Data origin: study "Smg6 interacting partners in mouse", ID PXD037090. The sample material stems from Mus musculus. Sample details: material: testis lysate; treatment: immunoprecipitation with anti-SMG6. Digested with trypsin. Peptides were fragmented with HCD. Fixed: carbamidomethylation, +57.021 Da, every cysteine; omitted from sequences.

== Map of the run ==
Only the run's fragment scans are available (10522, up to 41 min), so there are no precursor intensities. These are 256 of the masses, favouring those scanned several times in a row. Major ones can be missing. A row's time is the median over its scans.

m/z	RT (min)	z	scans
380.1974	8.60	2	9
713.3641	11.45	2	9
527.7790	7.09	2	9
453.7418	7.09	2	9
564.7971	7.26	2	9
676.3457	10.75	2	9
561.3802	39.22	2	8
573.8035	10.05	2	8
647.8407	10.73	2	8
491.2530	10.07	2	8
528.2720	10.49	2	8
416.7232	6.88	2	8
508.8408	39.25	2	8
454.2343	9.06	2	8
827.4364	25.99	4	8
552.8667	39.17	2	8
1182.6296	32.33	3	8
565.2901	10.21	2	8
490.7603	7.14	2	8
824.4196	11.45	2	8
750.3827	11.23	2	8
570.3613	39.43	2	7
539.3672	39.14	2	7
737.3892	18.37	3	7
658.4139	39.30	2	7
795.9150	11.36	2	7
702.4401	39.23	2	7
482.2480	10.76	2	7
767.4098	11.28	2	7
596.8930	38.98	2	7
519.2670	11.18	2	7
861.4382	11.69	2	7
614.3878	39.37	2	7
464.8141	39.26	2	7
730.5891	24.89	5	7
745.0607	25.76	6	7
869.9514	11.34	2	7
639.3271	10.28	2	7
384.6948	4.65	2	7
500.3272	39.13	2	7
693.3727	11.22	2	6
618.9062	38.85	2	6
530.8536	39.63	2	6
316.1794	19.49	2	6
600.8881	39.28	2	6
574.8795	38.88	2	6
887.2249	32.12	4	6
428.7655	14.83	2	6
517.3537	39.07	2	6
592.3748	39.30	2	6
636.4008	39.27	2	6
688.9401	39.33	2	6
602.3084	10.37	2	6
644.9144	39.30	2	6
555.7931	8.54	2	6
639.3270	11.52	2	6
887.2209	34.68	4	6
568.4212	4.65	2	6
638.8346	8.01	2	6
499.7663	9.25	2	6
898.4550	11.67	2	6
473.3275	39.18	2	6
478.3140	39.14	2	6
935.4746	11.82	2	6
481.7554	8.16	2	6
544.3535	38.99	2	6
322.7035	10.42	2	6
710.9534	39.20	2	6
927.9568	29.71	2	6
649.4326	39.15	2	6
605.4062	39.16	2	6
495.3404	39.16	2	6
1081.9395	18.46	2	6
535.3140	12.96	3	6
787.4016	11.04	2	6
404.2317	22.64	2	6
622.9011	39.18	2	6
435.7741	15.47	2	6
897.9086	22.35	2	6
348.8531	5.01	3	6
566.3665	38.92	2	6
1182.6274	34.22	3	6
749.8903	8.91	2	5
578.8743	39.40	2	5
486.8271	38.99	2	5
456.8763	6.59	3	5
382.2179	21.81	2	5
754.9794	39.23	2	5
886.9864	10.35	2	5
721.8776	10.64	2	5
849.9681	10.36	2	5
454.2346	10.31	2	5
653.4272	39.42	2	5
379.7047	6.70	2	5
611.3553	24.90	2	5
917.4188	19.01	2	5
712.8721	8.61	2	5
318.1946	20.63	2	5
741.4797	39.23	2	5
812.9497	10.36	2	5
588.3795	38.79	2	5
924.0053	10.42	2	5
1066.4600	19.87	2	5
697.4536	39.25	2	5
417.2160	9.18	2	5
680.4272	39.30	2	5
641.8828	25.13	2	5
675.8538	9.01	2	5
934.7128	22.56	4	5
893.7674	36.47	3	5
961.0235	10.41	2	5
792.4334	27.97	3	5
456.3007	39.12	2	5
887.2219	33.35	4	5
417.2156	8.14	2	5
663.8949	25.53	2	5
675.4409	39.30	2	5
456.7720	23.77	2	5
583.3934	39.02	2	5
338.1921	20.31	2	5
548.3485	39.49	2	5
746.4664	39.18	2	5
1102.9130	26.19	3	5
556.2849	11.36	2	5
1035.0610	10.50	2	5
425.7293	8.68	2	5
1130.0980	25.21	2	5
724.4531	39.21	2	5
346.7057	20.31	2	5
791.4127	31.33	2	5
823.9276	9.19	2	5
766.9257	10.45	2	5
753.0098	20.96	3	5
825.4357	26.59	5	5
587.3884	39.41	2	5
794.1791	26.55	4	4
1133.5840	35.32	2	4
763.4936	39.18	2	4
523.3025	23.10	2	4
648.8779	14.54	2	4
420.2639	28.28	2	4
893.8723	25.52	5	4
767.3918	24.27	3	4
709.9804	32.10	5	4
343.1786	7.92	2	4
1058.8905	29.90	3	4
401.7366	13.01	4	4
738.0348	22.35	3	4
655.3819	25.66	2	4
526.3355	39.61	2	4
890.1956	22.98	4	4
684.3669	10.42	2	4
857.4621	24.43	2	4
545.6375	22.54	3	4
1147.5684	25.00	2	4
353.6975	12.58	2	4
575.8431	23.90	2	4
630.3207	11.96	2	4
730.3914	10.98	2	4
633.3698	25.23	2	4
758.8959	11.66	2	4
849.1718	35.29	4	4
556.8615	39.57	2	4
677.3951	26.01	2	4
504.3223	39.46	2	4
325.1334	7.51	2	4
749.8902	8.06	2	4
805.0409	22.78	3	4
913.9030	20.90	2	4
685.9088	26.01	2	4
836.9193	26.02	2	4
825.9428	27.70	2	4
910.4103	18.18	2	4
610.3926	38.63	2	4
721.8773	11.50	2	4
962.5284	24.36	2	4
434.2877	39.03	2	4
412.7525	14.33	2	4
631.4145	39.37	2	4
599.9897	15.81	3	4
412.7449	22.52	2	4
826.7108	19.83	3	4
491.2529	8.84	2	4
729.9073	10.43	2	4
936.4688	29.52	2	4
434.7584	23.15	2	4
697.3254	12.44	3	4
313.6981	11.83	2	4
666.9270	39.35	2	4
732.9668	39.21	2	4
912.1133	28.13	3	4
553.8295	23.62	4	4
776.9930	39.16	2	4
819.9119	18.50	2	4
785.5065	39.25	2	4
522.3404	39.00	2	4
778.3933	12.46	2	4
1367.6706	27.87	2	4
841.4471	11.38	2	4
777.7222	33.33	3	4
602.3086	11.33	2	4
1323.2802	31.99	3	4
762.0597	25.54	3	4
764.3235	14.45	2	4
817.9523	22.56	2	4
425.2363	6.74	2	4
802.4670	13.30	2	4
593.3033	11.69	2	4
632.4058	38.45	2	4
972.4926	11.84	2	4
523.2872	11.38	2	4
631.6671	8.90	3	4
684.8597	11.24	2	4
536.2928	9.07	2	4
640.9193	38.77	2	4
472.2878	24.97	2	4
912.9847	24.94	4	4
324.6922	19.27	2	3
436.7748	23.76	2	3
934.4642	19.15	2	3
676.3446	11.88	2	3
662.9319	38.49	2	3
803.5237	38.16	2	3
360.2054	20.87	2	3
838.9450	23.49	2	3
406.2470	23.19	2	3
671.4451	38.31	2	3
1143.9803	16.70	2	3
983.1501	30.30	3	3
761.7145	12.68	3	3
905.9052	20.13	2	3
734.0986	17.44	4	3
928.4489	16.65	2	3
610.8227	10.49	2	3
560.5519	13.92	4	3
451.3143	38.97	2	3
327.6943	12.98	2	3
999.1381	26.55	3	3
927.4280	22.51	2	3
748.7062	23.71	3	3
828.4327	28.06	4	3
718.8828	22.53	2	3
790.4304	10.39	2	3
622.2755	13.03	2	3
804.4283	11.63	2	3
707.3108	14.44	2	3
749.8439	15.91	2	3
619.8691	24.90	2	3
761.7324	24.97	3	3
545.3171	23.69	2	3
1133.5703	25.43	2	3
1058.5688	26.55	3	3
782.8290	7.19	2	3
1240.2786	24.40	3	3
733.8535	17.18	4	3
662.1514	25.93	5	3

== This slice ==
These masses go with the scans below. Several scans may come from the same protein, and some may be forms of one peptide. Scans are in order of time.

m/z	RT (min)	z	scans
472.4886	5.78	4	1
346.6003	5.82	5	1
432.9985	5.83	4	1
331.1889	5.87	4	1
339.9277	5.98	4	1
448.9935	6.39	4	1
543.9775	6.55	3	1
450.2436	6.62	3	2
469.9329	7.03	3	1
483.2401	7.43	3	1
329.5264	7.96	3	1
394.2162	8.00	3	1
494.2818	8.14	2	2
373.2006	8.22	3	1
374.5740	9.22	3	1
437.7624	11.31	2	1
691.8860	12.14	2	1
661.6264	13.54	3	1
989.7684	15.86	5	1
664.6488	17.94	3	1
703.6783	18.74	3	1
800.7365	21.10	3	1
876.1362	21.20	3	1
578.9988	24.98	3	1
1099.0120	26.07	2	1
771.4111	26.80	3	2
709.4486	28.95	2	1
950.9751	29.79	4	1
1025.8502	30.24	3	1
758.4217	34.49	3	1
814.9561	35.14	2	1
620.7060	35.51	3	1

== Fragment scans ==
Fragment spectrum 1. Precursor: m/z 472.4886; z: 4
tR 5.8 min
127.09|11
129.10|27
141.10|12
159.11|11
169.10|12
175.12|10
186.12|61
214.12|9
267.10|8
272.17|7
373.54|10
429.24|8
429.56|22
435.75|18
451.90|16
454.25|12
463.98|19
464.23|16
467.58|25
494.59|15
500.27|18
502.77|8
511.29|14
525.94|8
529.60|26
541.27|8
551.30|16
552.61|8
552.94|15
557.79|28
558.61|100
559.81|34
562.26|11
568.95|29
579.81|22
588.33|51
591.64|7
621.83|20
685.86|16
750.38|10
Interpreted peaks:
  558.61 y14(3+)
  186.12 a2
  557.79 y9(2+)
  529.60 y13(3+)
  621.83 y10(2+)
  500.27 y8(2+)
  435.75 y7(2+)
  685.86 y11(2+)
  750.38 y12(2+)
  175.12 y1
  214.12 b2
  591.64 y15(3+)
  272.17 y2
Peptide call: NVSSEQKDENREAKPR (prob. 99%)

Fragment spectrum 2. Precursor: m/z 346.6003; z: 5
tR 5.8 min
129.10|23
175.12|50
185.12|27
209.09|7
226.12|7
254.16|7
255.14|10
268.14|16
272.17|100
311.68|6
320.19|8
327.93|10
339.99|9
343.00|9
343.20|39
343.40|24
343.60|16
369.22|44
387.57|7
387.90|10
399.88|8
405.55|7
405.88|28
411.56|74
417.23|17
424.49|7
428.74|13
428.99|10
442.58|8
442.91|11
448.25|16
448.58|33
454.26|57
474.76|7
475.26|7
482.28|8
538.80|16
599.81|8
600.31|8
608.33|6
Interpreted peaks:
  272.17 y2
  411.56 b10(3+)
  454.26 b11(3+)
  175.12 y1
  369.22 y3
  343.20 prec-17(5+)
  185.12 y3(2+)
  343.40 prec-17(5+) iso1
  343.60 prec-17(5+) iso2
  268.14 b2-17
  255.14 y2-17
  343.00 prec-18(5+)
  320.19 b5(2+)
  482.28 y12(3+)
  254.16 y2-18
  311.68 b5-17(2+)
  608.33 b10-17(2+)
Peptide call: QRPTRPPRQDKPPR (prob. 99%)

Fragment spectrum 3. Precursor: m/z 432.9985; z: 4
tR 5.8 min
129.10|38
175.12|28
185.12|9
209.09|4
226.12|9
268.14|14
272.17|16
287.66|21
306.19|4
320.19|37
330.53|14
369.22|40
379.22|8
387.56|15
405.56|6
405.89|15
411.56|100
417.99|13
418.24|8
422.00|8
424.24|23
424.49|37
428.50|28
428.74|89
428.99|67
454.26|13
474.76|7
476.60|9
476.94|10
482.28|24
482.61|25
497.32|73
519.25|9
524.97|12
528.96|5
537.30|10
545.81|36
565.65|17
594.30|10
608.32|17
Same neutral mass as scan 2, at another charge and at about the same time. Recurring here: scan 2's b5(2+), b10(3+), b11(3+), y1, y2, y3, y3(2+) and y12(3+).
Interpreted peaks:
  411.56 b10(3+)
  428.74 prec-17(4+)
  497.32 y4
  428.99 prec-17(4+) iso1
  369.22 y3
  320.19 b5(2+)
  545.81 y9(2+)
  175.12 y1
  428.50 prec-18(4+)
  482.61 y12(3+) iso1
  482.28 y12(3+)
  608.32 b10-17(2+)
  272.17 y2
  330.53 b8(3+)
  268.14 b2-17
  454.26 b11(3+)
  594.30 internal-PPRQD
  537.30 y9-17(2+)
  185.12 y3(2+)
Peptide call: QRPTRPPRQDKPPR (prob. 99%)

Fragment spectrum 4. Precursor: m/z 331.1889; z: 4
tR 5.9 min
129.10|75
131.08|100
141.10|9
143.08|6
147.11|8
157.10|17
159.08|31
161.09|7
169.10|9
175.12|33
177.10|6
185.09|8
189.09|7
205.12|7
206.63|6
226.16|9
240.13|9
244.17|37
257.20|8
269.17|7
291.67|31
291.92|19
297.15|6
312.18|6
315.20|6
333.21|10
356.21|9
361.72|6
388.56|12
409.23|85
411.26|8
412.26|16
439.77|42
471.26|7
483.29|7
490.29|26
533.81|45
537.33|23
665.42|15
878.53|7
Interpreted peaks:
  131.08 a2
  409.23 y3
  129.10 internal-GV-28
  533.81 y10(2+)
  439.77 y8(2+)
  175.12 y1
  291.67 y11(4+)
  159.08 b2
  490.29 y9(2+)
  537.33 y4
  291.92 y11(4+) iso1
  157.10 internal-GV
  665.42 y5
  388.56 y11(3+)
  333.21 y5(2+)
  356.21 y10(3+)
  141.10 internal-AP-28
  226.16 internal-KP
  169.10 internal-AP
  185.09 internal-PS
  257.20 internal-KK
  411.26 y7(2+)
  161.09 internal-ST-28
  878.53 y8
  269.17 y4(2+)
  189.09 internal-ST
  205.12 y3(2+)
  312.18 y2
Peptide call: SAPSTGGVKKPHR (prob. 99%)

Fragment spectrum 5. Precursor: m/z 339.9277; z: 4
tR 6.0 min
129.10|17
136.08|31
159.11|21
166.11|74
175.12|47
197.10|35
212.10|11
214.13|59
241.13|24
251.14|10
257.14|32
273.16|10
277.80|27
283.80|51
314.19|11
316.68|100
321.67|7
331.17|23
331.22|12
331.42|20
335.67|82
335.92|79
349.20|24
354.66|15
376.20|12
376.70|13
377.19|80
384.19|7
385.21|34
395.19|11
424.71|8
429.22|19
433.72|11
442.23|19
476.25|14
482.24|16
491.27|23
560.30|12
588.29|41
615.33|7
Interpreted peaks:
  316.68 y5(2+)
  335.67 prec-17(4+)
  377.19 b3
  335.92 prec-17(4+) iso1
  166.11 y2(2+)
  214.13 b2
  175.12 y1
  588.29 b5
  197.10 b2-17
  385.21 y6(2+)
  257.14 y6(3+)
  136.08 Imm-Y
  349.20 a3
  429.22 y3-17
  442.23 y7(2+)
  482.24 y8-17(2+)
  354.66 b6-17(2+)
  376.20 y6-18(2+)
  560.30 a5
  331.22 y2
  433.72 y7-17(2+)
  212.10 internal-PN
  314.19 y2-17
  273.16 y4(2+)
  615.33 y5-17
Peptide call: GRYPNHSVDRR (prob. 99%)

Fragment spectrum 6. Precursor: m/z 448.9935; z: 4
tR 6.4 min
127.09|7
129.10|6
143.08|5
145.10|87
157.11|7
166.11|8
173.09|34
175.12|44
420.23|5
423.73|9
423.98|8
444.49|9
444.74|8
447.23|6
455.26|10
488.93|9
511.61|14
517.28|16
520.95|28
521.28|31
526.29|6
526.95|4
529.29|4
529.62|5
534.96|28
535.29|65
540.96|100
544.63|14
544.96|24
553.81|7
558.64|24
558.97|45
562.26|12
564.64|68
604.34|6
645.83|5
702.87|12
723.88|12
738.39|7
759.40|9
Interpreted peaks:
  540.96 y14(3+)
  145.10 a2
  564.64 y15(3+)
  175.12 y1
  173.09 b2
  517.28 y13(3+)
  455.26 y11(3+)
  423.73 y15(4+)
  444.49 prec-18(4+)
  166.11 y2(2+)
  423.98 y15(4+) iso1
  444.74 prec-18(4+) iso1
  157.11 y1-18
  553.81 y9(2+)
  604.34 y10(2+)
  143.08 internal-AA
Peptide call: TAAADRTPARPQPERR (prob. 99%)

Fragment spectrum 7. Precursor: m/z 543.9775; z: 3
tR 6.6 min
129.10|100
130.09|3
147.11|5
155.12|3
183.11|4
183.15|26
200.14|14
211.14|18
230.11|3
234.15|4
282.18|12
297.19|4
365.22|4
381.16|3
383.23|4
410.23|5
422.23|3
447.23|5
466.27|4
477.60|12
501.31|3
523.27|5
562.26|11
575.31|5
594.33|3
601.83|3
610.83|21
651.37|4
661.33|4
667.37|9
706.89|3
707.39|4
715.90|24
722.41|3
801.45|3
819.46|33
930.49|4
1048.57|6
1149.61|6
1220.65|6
Interpreted peaks:
  129.10 y1-18
  819.46 y8
  183.15 internal-PL-28
  715.90 y14(2+)
  610.83 y12(2+)
  211.14 internal-PL
  200.14 b2
  477.60 y14(3+)
  282.18 internal-PLA
  667.37 y13(2+)
  1220.65 y12
  1149.61 y11
  1048.57 y10
  523.27 y5
  575.31 y11(2+)
  410.23 y8(2+)
  147.11 y1
  930.49 y9-17
  707.39 y14-18(2+) iso1
  234.15 y2
  183.11 b2-17
  651.37 y6
  383.23 internal-PLAT
  297.19 b3
  422.23 y4
  706.89 y14-18(2+)
  801.45 y8-18
  601.83 y12-18(2+)
  230.11 internal-TQ
  722.41 y7
  130.09 y1-17
Peptide call: AKPLATTQPAKTSTSK (prob. 99%)

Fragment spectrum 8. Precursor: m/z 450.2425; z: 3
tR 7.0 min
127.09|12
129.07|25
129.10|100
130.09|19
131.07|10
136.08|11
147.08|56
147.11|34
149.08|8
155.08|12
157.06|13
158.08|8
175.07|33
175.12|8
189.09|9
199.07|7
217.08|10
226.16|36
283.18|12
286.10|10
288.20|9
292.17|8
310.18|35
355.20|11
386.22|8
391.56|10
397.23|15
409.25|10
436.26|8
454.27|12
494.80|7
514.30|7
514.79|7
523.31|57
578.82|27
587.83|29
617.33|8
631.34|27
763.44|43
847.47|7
Interpreted peaks:
  129.10 y1-18
  523.31 y9(2+)
  147.08 a2
  763.44 y6
  226.16 internal-PK
  310.18 y2
  147.11 y1
  175.07 b2
  587.83 y10(2+)
  578.82 y10-18(2+)
  631.34 y11(2+)
  130.09 y1-17
  157.06 b2-18
  454.27 internal-PEKV
  127.09 internal-GP-28
  283.18 internal-GPK
  155.08 internal-GP
  355.20 internal-KPE
  136.08 Imm-Y
  286.10 b3-18
  409.25 y3
  217.08 internal-SE
  189.09 internal-SE-28
  292.17 y2-18
  617.33 internal-PEKVY
  514.79 y9-17(2+)
  514.30 y9-18(2+)
  199.07 internal-SE-18
  494.80 y8(2+)
Peptide call: SSEGPKPEKVYK (prob. 99%)

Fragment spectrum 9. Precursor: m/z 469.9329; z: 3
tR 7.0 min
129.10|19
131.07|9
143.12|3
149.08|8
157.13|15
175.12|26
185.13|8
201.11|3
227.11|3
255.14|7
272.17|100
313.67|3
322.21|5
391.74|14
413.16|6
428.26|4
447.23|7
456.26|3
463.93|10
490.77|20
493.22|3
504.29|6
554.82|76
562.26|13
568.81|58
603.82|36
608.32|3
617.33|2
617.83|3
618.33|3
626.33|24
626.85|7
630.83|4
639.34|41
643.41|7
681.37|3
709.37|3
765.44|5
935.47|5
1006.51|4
Interpreted peaks:
  272.17 y2
  568.81 b10(2+)
  639.34 y11-17(2+)
  603.82 y10-17(2+)
  175.12 y1
  626.33 y5
  490.77 y8(2+)
  157.13 a2
  391.74 b7(2+)
  463.93 prec-18(3+)
  185.13 b2
  255.14 y2-17
  504.29 b9(2+)
  765.44 b7-17
  428.26 b4
  313.67 y5(2+)
  618.33 b11(2+) iso2
  617.83 b11(2+) iso1
  608.32 y5-18
  617.33 b11(2+)
Peptide call: LASRPTRPQEPR (prob. 99%)

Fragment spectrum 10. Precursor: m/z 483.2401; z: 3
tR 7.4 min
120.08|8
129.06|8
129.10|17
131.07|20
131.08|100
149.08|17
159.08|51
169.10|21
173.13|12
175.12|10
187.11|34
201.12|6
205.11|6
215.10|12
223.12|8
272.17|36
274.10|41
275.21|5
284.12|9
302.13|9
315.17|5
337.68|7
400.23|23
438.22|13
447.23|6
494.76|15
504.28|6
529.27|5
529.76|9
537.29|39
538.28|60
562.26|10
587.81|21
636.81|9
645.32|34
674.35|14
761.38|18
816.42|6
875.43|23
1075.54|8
Interpreted peaks:
  131.08 a2
  538.28 y9(2+)
  159.08 b2
  274.10 b3
  537.29 y4
  272.17 y2
  645.32 y11(2+)
  187.11 internal-VS
  875.43 y7
  400.23 y3
  169.10 internal-VS-18
  587.81 y10(2+)
  761.38 y6
  494.76 y8(2+)
  674.35 y5
  438.22 y7(2+)
  173.13 internal-SL-28
  215.10 internal-DV
  175.12 y1
  529.76 y9-17(2+)
  302.13 internal-DVS
  284.12 internal-DVS-18
  636.81 y11-17(2+)
  1075.54 y9
  337.68 y5(2+)
  201.12 internal-SL
  315.17 internal-SLN
  529.27 y9-18(2+)
Peptide call: SADVSLNSHHQPR (prob. 99%)

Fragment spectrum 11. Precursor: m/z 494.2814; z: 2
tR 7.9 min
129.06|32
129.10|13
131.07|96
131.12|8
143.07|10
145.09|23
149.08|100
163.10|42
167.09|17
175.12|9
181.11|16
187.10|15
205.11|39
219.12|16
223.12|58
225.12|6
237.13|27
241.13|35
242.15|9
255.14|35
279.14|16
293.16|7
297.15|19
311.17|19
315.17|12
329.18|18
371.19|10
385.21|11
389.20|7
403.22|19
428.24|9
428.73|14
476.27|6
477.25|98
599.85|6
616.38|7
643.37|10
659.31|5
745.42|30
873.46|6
Interpreted peaks:
  745.42 y7
  428.73 y8-17(2+)
  129.10 y1-18
  371.19 b3
  428.24 y8-18(2+)
  242.15 b2
  616.38 y6
  873.46 y8
  225.12 b2-17
Peptide call: LQELEGAVK as its M+1 isotope (prob. 50%)

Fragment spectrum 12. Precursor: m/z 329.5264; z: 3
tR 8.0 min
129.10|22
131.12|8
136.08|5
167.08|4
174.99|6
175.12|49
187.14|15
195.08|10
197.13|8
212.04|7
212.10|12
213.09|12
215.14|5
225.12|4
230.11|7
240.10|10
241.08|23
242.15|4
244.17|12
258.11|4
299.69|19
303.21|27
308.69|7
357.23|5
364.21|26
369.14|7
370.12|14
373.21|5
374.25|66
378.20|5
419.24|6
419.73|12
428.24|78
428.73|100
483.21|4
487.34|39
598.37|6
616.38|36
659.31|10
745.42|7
Interpreted peaks:
  428.73 y7-17(2+)
  428.24 y7-18(2+)
  374.25 y3
  175.12 y1
  487.34 y4
  616.38 y5
  303.21 y2
  364.21 y6-18(2+)
  299.69 y5-18(2+)
  244.17 y4(2+)
  240.10 internal-QE-18
  308.69 y5(2+)
  745.42 y6
  230.11 internal-QE-28
  598.37 y5-18
  357.23 y3-17
  373.21 y6(2+)
  258.11 internal-QE
  483.21 b4-17
  225.12 b2-17
  242.15 b2
Peptide call: IQEELAKR (prob. 99%)

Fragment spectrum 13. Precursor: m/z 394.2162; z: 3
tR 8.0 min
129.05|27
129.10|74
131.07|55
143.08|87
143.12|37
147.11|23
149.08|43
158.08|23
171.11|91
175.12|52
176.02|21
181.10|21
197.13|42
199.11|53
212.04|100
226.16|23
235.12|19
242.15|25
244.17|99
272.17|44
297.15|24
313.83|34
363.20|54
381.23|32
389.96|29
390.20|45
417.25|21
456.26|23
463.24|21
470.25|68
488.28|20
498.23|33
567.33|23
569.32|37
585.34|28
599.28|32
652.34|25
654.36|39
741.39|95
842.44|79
Interpreted peaks:
  244.17 y2
  741.39 y7
  143.08 b2
  842.44 y8
  129.10 y1-18
  470.25 y9(2+)
  654.36 y6
  313.83 y9(3+)
  381.23 y3
  242.15 b3
  147.11 y1
  567.33 y5
  226.16 y2-18
Peptide call: AAVPTSSSVHPK (prob. 99%)

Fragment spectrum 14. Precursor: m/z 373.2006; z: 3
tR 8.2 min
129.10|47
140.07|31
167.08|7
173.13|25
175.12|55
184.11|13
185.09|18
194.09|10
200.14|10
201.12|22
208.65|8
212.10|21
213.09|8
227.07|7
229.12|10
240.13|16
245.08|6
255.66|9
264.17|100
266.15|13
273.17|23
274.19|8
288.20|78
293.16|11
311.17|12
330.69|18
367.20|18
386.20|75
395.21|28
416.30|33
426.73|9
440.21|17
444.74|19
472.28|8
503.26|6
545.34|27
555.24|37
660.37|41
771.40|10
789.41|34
Interpreted peaks:
  264.17 y4-18(2+)
  288.20 y2
  386.20 y6-18(2+)
  175.12 y1
  660.37 y5
  555.24 b5-18
  789.41 y6
  416.30 y3
  395.21 y6(2+)
  545.34 y4
  173.13 internal-TV-28
  273.17 y4(2+)
  201.12 internal-TV
  212.10 b2-18
  444.74 y7(2+)
  330.69 y5(2+)
  367.20 prec-18(3+)
  440.21 b4-18
  311.17 b3-18
  200.14 y3-17(2+)
  229.12 internal-VE
  771.40 y6-18
  208.65 y3(2+)
  213.09 b2-17
  227.07 internal-ED-18
  245.08 internal-ED
Peptide call: QTVEDEKLR (prob. 99%)

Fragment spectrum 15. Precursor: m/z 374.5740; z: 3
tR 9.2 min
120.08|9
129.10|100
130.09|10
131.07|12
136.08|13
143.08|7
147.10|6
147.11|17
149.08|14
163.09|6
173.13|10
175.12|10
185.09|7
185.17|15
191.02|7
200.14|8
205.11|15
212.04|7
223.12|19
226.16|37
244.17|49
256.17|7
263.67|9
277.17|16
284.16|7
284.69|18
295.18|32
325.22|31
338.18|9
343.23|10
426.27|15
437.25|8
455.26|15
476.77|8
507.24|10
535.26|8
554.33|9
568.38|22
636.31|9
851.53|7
Interpreted peaks:
  129.10 y1-18
  244.17 y2
  226.16 y2-18
  325.22 y3-18
  568.38 y5
  284.69 y5(2+)
  147.11 y1
  426.27 y8(2+)
  455.26 b5
  130.09 y1-17
  343.23 y3
  554.33 b6
  437.25 b5-18
  143.08 b2
  284.16 internal-PSV
Peptide call: AAKPSVPKVPK (prob. 99%)

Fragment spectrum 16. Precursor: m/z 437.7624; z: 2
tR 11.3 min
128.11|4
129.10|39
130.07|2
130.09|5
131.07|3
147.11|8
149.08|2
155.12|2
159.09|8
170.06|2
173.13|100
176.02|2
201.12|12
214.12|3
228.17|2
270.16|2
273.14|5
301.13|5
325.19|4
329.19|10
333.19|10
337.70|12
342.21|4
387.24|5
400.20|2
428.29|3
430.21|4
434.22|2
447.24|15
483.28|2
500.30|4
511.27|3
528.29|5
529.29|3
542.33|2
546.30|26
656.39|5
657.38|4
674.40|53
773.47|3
Interpreted peaks:
  173.13 a2
  674.40 y5
  129.10 y1-18
  546.30 y4
  447.24 y3
  201.12 b2
  337.70 y5(2+)
  333.19 y2
  329.19 y5-17(2+)
  159.09 Imm-W
  147.11 y1
  130.09 y1-17
  301.13 internal-NW
  387.24 y6(2+)
  273.14 internal-NW-28
  528.29 y4-18
  430.21 y3-17
  657.38 y5-17
  342.21 internal-KVN
  773.47 y6
  214.12 internal-VN
  428.29 b4
  400.20 internal-VNW
  542.33 b5
  228.17 internal-VK
Peptide call: TVKVNWK (prob. 99%)

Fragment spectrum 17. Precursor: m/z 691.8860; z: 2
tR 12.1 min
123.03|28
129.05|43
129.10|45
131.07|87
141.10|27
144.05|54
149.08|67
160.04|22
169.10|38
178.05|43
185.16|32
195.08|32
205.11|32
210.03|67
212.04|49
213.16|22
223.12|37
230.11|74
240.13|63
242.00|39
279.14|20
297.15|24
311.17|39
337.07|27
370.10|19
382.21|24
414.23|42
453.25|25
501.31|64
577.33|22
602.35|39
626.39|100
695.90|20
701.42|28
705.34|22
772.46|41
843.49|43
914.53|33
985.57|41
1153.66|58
Interpreted peaks:
  230.11 b2
  501.31 y5
  240.13 internal-PAA
  1153.66 y13
  129.10 y1-18
  843.49 y9
  772.46 y8
  985.57 y11
  602.35 y6
  311.17 internal-PAAA
  914.53 y10
  701.42 y7
  453.25 internal-PAAAAA
  382.21 internal-PAAAA
  297.15 internal-QPA
  577.33 y13(2+)
Peptide call: TQPAAAAAVTPVSAK (prob. 99%)

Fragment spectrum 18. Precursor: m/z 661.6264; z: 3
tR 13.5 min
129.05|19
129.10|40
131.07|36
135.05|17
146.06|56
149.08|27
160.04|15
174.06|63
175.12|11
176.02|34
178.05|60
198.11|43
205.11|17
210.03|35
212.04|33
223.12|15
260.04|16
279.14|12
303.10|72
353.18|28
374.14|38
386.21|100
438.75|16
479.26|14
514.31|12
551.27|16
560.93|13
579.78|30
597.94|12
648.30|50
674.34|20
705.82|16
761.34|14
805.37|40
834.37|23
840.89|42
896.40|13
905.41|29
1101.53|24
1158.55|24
Interpreted peaks:
  386.21 y4
  303.10 b2
  174.06 b1
  146.06 a1
  648.30 y12(2+)
  840.89 y16(2+)
  805.37 y15(2+)
  374.14 b3
  579.78 y11(2+)
  905.41 y17(2+)
  1158.55 y11
  1101.53 y10
  834.37 y7
  674.34 y6
  551.27 y10(2+)
  705.82 y13(2+)
  761.34 y14-17(2+)
  560.93 y16(3+)
  896.40 y17-18(2+)
  514.31 y5
  175.12 y1
Peptide call: [+42.0106]-MEAAQDHGPGLCCKPGGR (prob. 99%)

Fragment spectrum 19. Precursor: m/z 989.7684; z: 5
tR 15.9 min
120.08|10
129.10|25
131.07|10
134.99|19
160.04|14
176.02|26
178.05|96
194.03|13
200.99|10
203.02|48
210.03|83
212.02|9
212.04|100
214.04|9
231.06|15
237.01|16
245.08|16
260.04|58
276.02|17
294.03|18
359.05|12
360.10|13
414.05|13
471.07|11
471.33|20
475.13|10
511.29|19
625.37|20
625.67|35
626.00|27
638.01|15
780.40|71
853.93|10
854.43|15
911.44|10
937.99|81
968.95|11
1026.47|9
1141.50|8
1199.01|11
Interpreted peaks: -
Peptide call: no confident match

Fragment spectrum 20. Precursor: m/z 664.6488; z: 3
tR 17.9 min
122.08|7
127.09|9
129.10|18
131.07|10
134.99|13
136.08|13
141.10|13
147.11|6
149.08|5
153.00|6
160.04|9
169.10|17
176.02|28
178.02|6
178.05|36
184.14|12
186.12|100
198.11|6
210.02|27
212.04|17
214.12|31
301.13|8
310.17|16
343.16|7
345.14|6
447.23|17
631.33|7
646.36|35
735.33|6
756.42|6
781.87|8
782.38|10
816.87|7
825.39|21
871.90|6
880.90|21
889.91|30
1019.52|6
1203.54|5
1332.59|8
Interpreted peaks:
  186.12 a2
  214.12 b2
  889.91 y15(2+)
  880.90 y15-18(2+)
  825.39 y14(2+)
  129.10 y1-18
  447.23 y3
  310.17 y2
  136.08 Imm-Y
  782.38 y13(2+) iso1
  781.87 y13(2+)
  301.13 internal-HY
  631.33 y10(2+)
  343.16 b3
  816.87 y14-17(2+)
  147.11 y1
  1019.52 y8
Peptide call: NVESGEDELTSRLDHYK (prob. 99%)

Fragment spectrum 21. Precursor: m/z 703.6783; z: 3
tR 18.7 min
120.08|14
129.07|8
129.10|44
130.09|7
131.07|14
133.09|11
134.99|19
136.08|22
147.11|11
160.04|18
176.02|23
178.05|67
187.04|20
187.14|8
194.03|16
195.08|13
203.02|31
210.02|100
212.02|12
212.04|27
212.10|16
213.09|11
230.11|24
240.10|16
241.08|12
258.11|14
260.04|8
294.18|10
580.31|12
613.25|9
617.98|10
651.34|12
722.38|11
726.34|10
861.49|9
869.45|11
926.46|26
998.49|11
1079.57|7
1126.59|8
Interpreted peaks:
  129.10 y1-18
  926.46 y17(2+)
  230.11 a2
  136.08 Imm-Y
  240.10 b2-18
  120.08 Imm-F
  258.11 b2
  241.08 b2-17
  651.34 y6
  580.31 y5
  147.11 y1
  998.49 y9
  722.38 y7
  869.45 y8
  617.98 y17(3+)
  613.25 b6
  1126.59 y10
  130.09 y1-17
Peptide call: QEPGSNQEIKEFAAGYNVK (prob. 99%)

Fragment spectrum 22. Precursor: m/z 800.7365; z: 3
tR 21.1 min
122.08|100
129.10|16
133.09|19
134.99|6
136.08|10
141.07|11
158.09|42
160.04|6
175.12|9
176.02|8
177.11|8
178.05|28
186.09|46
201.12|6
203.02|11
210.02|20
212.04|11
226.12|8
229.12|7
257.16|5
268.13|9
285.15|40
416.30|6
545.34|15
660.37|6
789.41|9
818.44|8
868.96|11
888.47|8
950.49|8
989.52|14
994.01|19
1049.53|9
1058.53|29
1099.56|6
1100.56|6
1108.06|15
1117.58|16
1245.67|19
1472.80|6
Relative to scan 14, the neutral mass is about 1282.61 Da heavier. Shared peaks include scan 14's y1, y3, y4, y5 and y6.
Interpreted peaks:
  186.09 b2
  158.09 a2
  285.15 b3
  1058.53 y17(2+)
  1245.67 y10
  994.01 y16(2+)
  1117.58 y9
  1108.06 y18(2+)
  545.34 y4
  989.52 y8
  868.96 y14(2+)
  136.08 Imm-Y
  175.12 y1
  1049.53 y17-18(2+)
  268.13 b3-17
  789.41 y6
  818.44 y13(2+)
  950.49 y15(2+)
  888.47 y7
  229.12 internal-VE
  1100.56 y9-17
  660.37 y5
  201.12 internal-TV
  416.30 y3
  1472.80 y12
  257.16 a3
Peptide call: NAVESYTYNIKQTVEDEKLR (prob. 99%)

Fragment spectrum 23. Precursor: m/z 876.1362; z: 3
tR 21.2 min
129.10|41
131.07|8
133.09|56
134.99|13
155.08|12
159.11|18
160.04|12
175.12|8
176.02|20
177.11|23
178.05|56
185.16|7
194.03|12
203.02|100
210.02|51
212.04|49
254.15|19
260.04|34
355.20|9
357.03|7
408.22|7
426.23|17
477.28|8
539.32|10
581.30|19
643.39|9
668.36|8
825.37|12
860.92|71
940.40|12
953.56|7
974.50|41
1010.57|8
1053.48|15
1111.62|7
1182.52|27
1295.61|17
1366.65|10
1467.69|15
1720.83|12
Interpreted peaks: -
Peptide call: unidentified

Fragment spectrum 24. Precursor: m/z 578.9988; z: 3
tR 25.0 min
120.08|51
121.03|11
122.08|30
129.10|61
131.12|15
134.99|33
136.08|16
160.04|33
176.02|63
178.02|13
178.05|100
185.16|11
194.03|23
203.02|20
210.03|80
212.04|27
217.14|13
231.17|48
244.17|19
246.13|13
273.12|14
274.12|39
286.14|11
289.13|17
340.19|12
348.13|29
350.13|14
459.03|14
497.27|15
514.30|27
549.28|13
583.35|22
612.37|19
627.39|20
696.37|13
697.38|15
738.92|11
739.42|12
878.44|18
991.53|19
Interpreted peaks:
  120.08 Imm-F
  231.17 y2
  274.12 b2
  991.53 b8
  878.44 b7
  273.12 internal-TNG
  696.37 b12(2+)
  246.13 a2
  549.28 b4
Peptide call: ICKFTEVLKTNGLLV (prob. 90%)

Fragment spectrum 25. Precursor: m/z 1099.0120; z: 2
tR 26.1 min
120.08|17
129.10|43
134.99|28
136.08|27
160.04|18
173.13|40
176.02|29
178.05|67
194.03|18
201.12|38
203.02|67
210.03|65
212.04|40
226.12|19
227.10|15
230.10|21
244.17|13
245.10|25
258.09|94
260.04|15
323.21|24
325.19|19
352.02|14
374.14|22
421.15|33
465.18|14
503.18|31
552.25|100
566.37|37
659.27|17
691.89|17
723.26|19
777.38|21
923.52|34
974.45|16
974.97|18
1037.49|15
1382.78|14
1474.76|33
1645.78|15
Interpreted peaks:
  552.25 y4
  1474.76 y12
  136.08 Imm-Y
  723.26 b6
  659.27 b6-64
  1037.49 y8
  1645.78 b14
  465.18 b4
Peptide call: YGPM[+15.9949]EEPQVIEKDLPCYL (prob. 60%)

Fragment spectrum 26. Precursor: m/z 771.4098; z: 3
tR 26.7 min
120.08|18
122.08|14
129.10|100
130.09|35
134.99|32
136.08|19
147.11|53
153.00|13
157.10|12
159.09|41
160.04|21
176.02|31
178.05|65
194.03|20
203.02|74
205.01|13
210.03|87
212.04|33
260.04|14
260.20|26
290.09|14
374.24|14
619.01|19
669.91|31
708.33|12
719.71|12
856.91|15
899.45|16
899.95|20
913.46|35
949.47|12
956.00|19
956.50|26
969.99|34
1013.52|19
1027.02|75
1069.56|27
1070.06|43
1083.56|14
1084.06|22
Interpreted peaks:
  129.10 a2
  1027.02 b17(2+)
  147.11 y1
  1070.06 y17-17(2+)
  159.09 Imm-W
  130.09 y1-17
  913.46 b15(2+)
  969.99 b16(2+)
  669.91 y11(2+)
  1069.56 y17-18(2+)
  260.20 y2
  1084.06 b18(2+) iso1
  856.91 b14(2+)
  374.24 y3
  1083.56 b18(2+)
  157.10 b2
  708.33 b11(2+)
Peptide call: GVWDTNWDRREPLSLINLK (prob. 90%)

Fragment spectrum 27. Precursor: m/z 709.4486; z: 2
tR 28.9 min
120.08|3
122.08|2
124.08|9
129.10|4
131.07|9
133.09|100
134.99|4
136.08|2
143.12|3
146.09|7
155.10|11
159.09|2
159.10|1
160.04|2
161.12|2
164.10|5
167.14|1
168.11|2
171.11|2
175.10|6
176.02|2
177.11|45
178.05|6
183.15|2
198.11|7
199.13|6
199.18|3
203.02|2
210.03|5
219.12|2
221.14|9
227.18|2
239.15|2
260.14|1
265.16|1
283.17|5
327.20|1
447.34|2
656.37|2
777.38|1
Interpreted peaks: -
Peptide call: unidentified

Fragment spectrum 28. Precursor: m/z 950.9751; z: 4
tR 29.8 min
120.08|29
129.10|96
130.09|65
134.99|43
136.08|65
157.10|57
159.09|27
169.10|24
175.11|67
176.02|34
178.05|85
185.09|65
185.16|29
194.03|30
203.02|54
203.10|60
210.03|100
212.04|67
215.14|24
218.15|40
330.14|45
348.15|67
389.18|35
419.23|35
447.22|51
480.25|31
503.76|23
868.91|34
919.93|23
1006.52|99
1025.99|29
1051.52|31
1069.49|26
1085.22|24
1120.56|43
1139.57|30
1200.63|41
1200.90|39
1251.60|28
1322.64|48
Interpreted peaks:
  1006.52 y9
  129.10 y1-18
  348.15 internal-PSY
  175.11 a2
  130.09 y1-17
  185.09 b2-18
  136.08 Imm-Y
  203.10 b2
  447.22 internal-PSYV
  1322.64 y12
  330.14 internal-PSY-18
  1120.56 y10
  218.15 y2
  419.23 internal-VAFT
  1051.52 y29(3+)
  480.25 y4
  120.08 Imm-F
  1251.60 y11
  503.76 y9(2+)
Peptide call: TTPSYVAFTDTERLIGDAAKNQVAMNPTNTIFDAK (prob. 60%)

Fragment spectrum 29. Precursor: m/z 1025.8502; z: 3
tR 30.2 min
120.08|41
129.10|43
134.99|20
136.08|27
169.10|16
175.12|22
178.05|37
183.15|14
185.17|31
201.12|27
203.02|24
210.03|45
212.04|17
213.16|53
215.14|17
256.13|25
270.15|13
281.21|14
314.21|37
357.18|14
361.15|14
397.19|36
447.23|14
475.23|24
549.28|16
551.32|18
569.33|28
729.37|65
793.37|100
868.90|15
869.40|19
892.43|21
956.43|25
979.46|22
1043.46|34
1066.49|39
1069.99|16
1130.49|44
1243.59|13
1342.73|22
Interpreted peaks: -
Peptide call: none found

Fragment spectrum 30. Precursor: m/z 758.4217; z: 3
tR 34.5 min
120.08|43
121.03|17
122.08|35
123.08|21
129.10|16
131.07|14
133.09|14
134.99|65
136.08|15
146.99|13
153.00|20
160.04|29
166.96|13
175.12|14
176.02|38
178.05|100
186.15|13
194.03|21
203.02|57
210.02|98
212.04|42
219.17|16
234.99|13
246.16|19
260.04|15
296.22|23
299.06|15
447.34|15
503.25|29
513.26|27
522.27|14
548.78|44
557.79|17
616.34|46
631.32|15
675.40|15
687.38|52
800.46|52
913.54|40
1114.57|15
Interpreted peaks:
  800.46 y7
  687.38 y6
  616.34 y5
  548.78 b11-18(2+)
  120.08 Imm-F
  913.54 y8
  503.25 y4
  513.26 b10-18(2+)
  246.16 y2
  557.79 b11(2+)
  631.32 b12(2+)
  1114.57 b11
  522.27 b10(2+)
  175.12 y1
Peptide call: NAKEAD[+14.0157]VSLTAFVLIALQEAR (prob. 40%) / NAK[+14.0157]EADVSLTAFVLIALQEAR (prob. 25%) / NAKE[+14.0157]ADVSLTAFVLIALQEAR (prob. 15%)

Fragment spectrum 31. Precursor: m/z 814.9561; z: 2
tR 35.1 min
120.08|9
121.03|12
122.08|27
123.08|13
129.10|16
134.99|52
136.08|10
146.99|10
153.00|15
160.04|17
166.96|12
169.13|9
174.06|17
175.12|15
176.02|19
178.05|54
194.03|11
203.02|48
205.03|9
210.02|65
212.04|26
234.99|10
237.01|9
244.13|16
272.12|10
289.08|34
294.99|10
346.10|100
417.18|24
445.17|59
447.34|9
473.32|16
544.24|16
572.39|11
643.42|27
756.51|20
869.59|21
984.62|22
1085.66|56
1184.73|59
Interpreted peaks:
  346.10 b3
  1184.73 y11
  445.17 b4
  1085.66 y10
  289.08 b2
  643.42 y6
  417.18 a4
  984.62 y9
  869.59 y8
  756.51 y7
  174.06 b1
  473.32 y4
  544.24 b5
  175.12 y1
  572.39 y5
  272.12 internal-DGV
Peptide call: [+42.0106]-MDGVVTDLIAVGLKR (prob. 99%)

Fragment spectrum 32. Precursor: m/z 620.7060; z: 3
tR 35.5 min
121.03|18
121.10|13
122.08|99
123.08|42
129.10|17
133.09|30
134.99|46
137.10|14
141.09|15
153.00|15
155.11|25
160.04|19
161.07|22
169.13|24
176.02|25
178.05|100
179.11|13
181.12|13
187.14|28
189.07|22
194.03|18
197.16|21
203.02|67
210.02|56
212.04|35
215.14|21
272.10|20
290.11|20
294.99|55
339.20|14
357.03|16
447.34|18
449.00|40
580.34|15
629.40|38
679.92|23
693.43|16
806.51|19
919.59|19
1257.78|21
Interpreted peaks:
  629.40 y11(2+)
  679.92 y12(2+)
  161.07 a2
  189.07 b2
  1257.78 y11
  290.11 b3
  272.10 b3-18
  806.51 y7
  919.59 y8
  129.10 y1-18
  693.43 y6
  580.34 y5
  339.20 internal-PLQ
Peptide call: GMTLVTPLQLLLFASKK (prob. 99%)

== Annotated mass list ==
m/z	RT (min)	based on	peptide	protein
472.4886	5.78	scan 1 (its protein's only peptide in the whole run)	NVSSEQKDENREAKPR	Mark3 (rests on one peptide)
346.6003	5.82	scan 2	QRPTRPPRQDKPPR	Prrc2c
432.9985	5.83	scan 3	QRPTRPPRQDKPPR	Prrc2c
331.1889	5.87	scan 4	SAPSTGGVKKPHR	H3-3a (or a close relative)
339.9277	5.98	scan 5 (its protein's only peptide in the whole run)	GRYPNHSVDRR	Safb (rests on one peptide)
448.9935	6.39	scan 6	TAAADRTPARPQPERR	H1f10
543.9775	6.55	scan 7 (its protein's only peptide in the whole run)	AKPLATTQPAKTSTSK	Map4 (rests on one peptide)
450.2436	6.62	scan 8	SSEGPKPEKVYK	Prrc2c
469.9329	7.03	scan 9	LASRPTRPQEPR	Larp1
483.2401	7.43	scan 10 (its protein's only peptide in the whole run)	SADVSLNSHHQPR	Predicted gene, 56924 (A0A8V5KY98) (rests on one peptide)
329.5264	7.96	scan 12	IQEELAKR	UPF0561 protein C2orf68 homolog (Q149G0)
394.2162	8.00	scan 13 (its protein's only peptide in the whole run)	AAVPTSSSVHPK	Predicted gene, 50092 (A0A3Q4EGK1) (rests on one peptide)
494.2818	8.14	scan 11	LQELEGAVK as its M+1 isotope (uncertain)	Myh10, if the peptide is right
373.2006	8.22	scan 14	QTVEDEKLR	Hspa2
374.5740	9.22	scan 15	AAKPSVPKVPK	H1f10
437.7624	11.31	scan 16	TVKVNWK	-
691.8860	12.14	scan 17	TQPAAAAAVTPVSAK	Garin3
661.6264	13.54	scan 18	[+42.0106]-MEAAQDHGPGLCCKPGGR	UPF0561 protein C2orf68 homolog (Q149G0)
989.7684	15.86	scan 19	unlabelled	-
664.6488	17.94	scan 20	NVESGEDELTSRLDHYK	Pgam5
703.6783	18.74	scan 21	QEPGSNQEIKEFAAGYNVK	Gpx4
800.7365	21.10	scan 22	NAVESYTYNIKQTVEDEKLR	Hspa2
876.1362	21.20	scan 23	unlabelled	-
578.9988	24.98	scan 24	ICKFTEVLKTNGLLV	Rpl13a
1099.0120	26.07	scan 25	YGPM[+15.9949]EEPQVIEKDLPCYL (uncertain)	Gpx4, if the peptide is right
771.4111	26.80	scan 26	GVWDTNWDRREPLSLINLK	Pgam5
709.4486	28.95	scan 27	unlabelled	-
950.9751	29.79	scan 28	TTPSYVAFTDTERLIGDAAKNQVAMNPTNTIFDAK (uncertain)	Hspa2, if the peptide is right
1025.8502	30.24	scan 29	unlabelled	-
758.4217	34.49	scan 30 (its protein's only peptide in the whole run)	NAKEAD[+14.0157]VSLTAFVLIALQEAR (site uncertain)	C3 (rests on one peptide)
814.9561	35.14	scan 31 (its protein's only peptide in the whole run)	[+42.0106]-MDGVVTDLIAVGLKR	Ptbp3 (rests on one peptide)
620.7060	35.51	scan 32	GMTLVTPLQLLLFASKK	Dhx9

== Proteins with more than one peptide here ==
- Scans 2, 3 and 8: 2 peptides of Protein PRRC2C (Prrc2c, Q3TLH4). These scans cover residues 950-961 and 1396-1409 of its 2846 residues.
- Scans 6 and 15: 2 peptides of H1.10 linker histone (H1f10, A0A991ENW0). These scans cover residues 192-207 and 226-236 of its 239 residues.
- Scans 12 and 18: 2 peptides of UPF0561 protein C2orf68 homolog (Q149G0). These scans cover residues 1-18 and 155-162 of its 166 residues.
- Scans 14 and 22: 2 peptides of Heat shock-related 70 kDa protein 2 (Hspa2, P17156). These scans cover residues 543-562 of its 633 residues. Scan 28 may belong here too.
- Scans 20 and 26: 2 peptides of Serine/threonine-protein phosphatase PGAM5, mitochondrial (Pgam5, Q8BX10). These scans cover residues 55-73 and 76-92 of its 288 residues.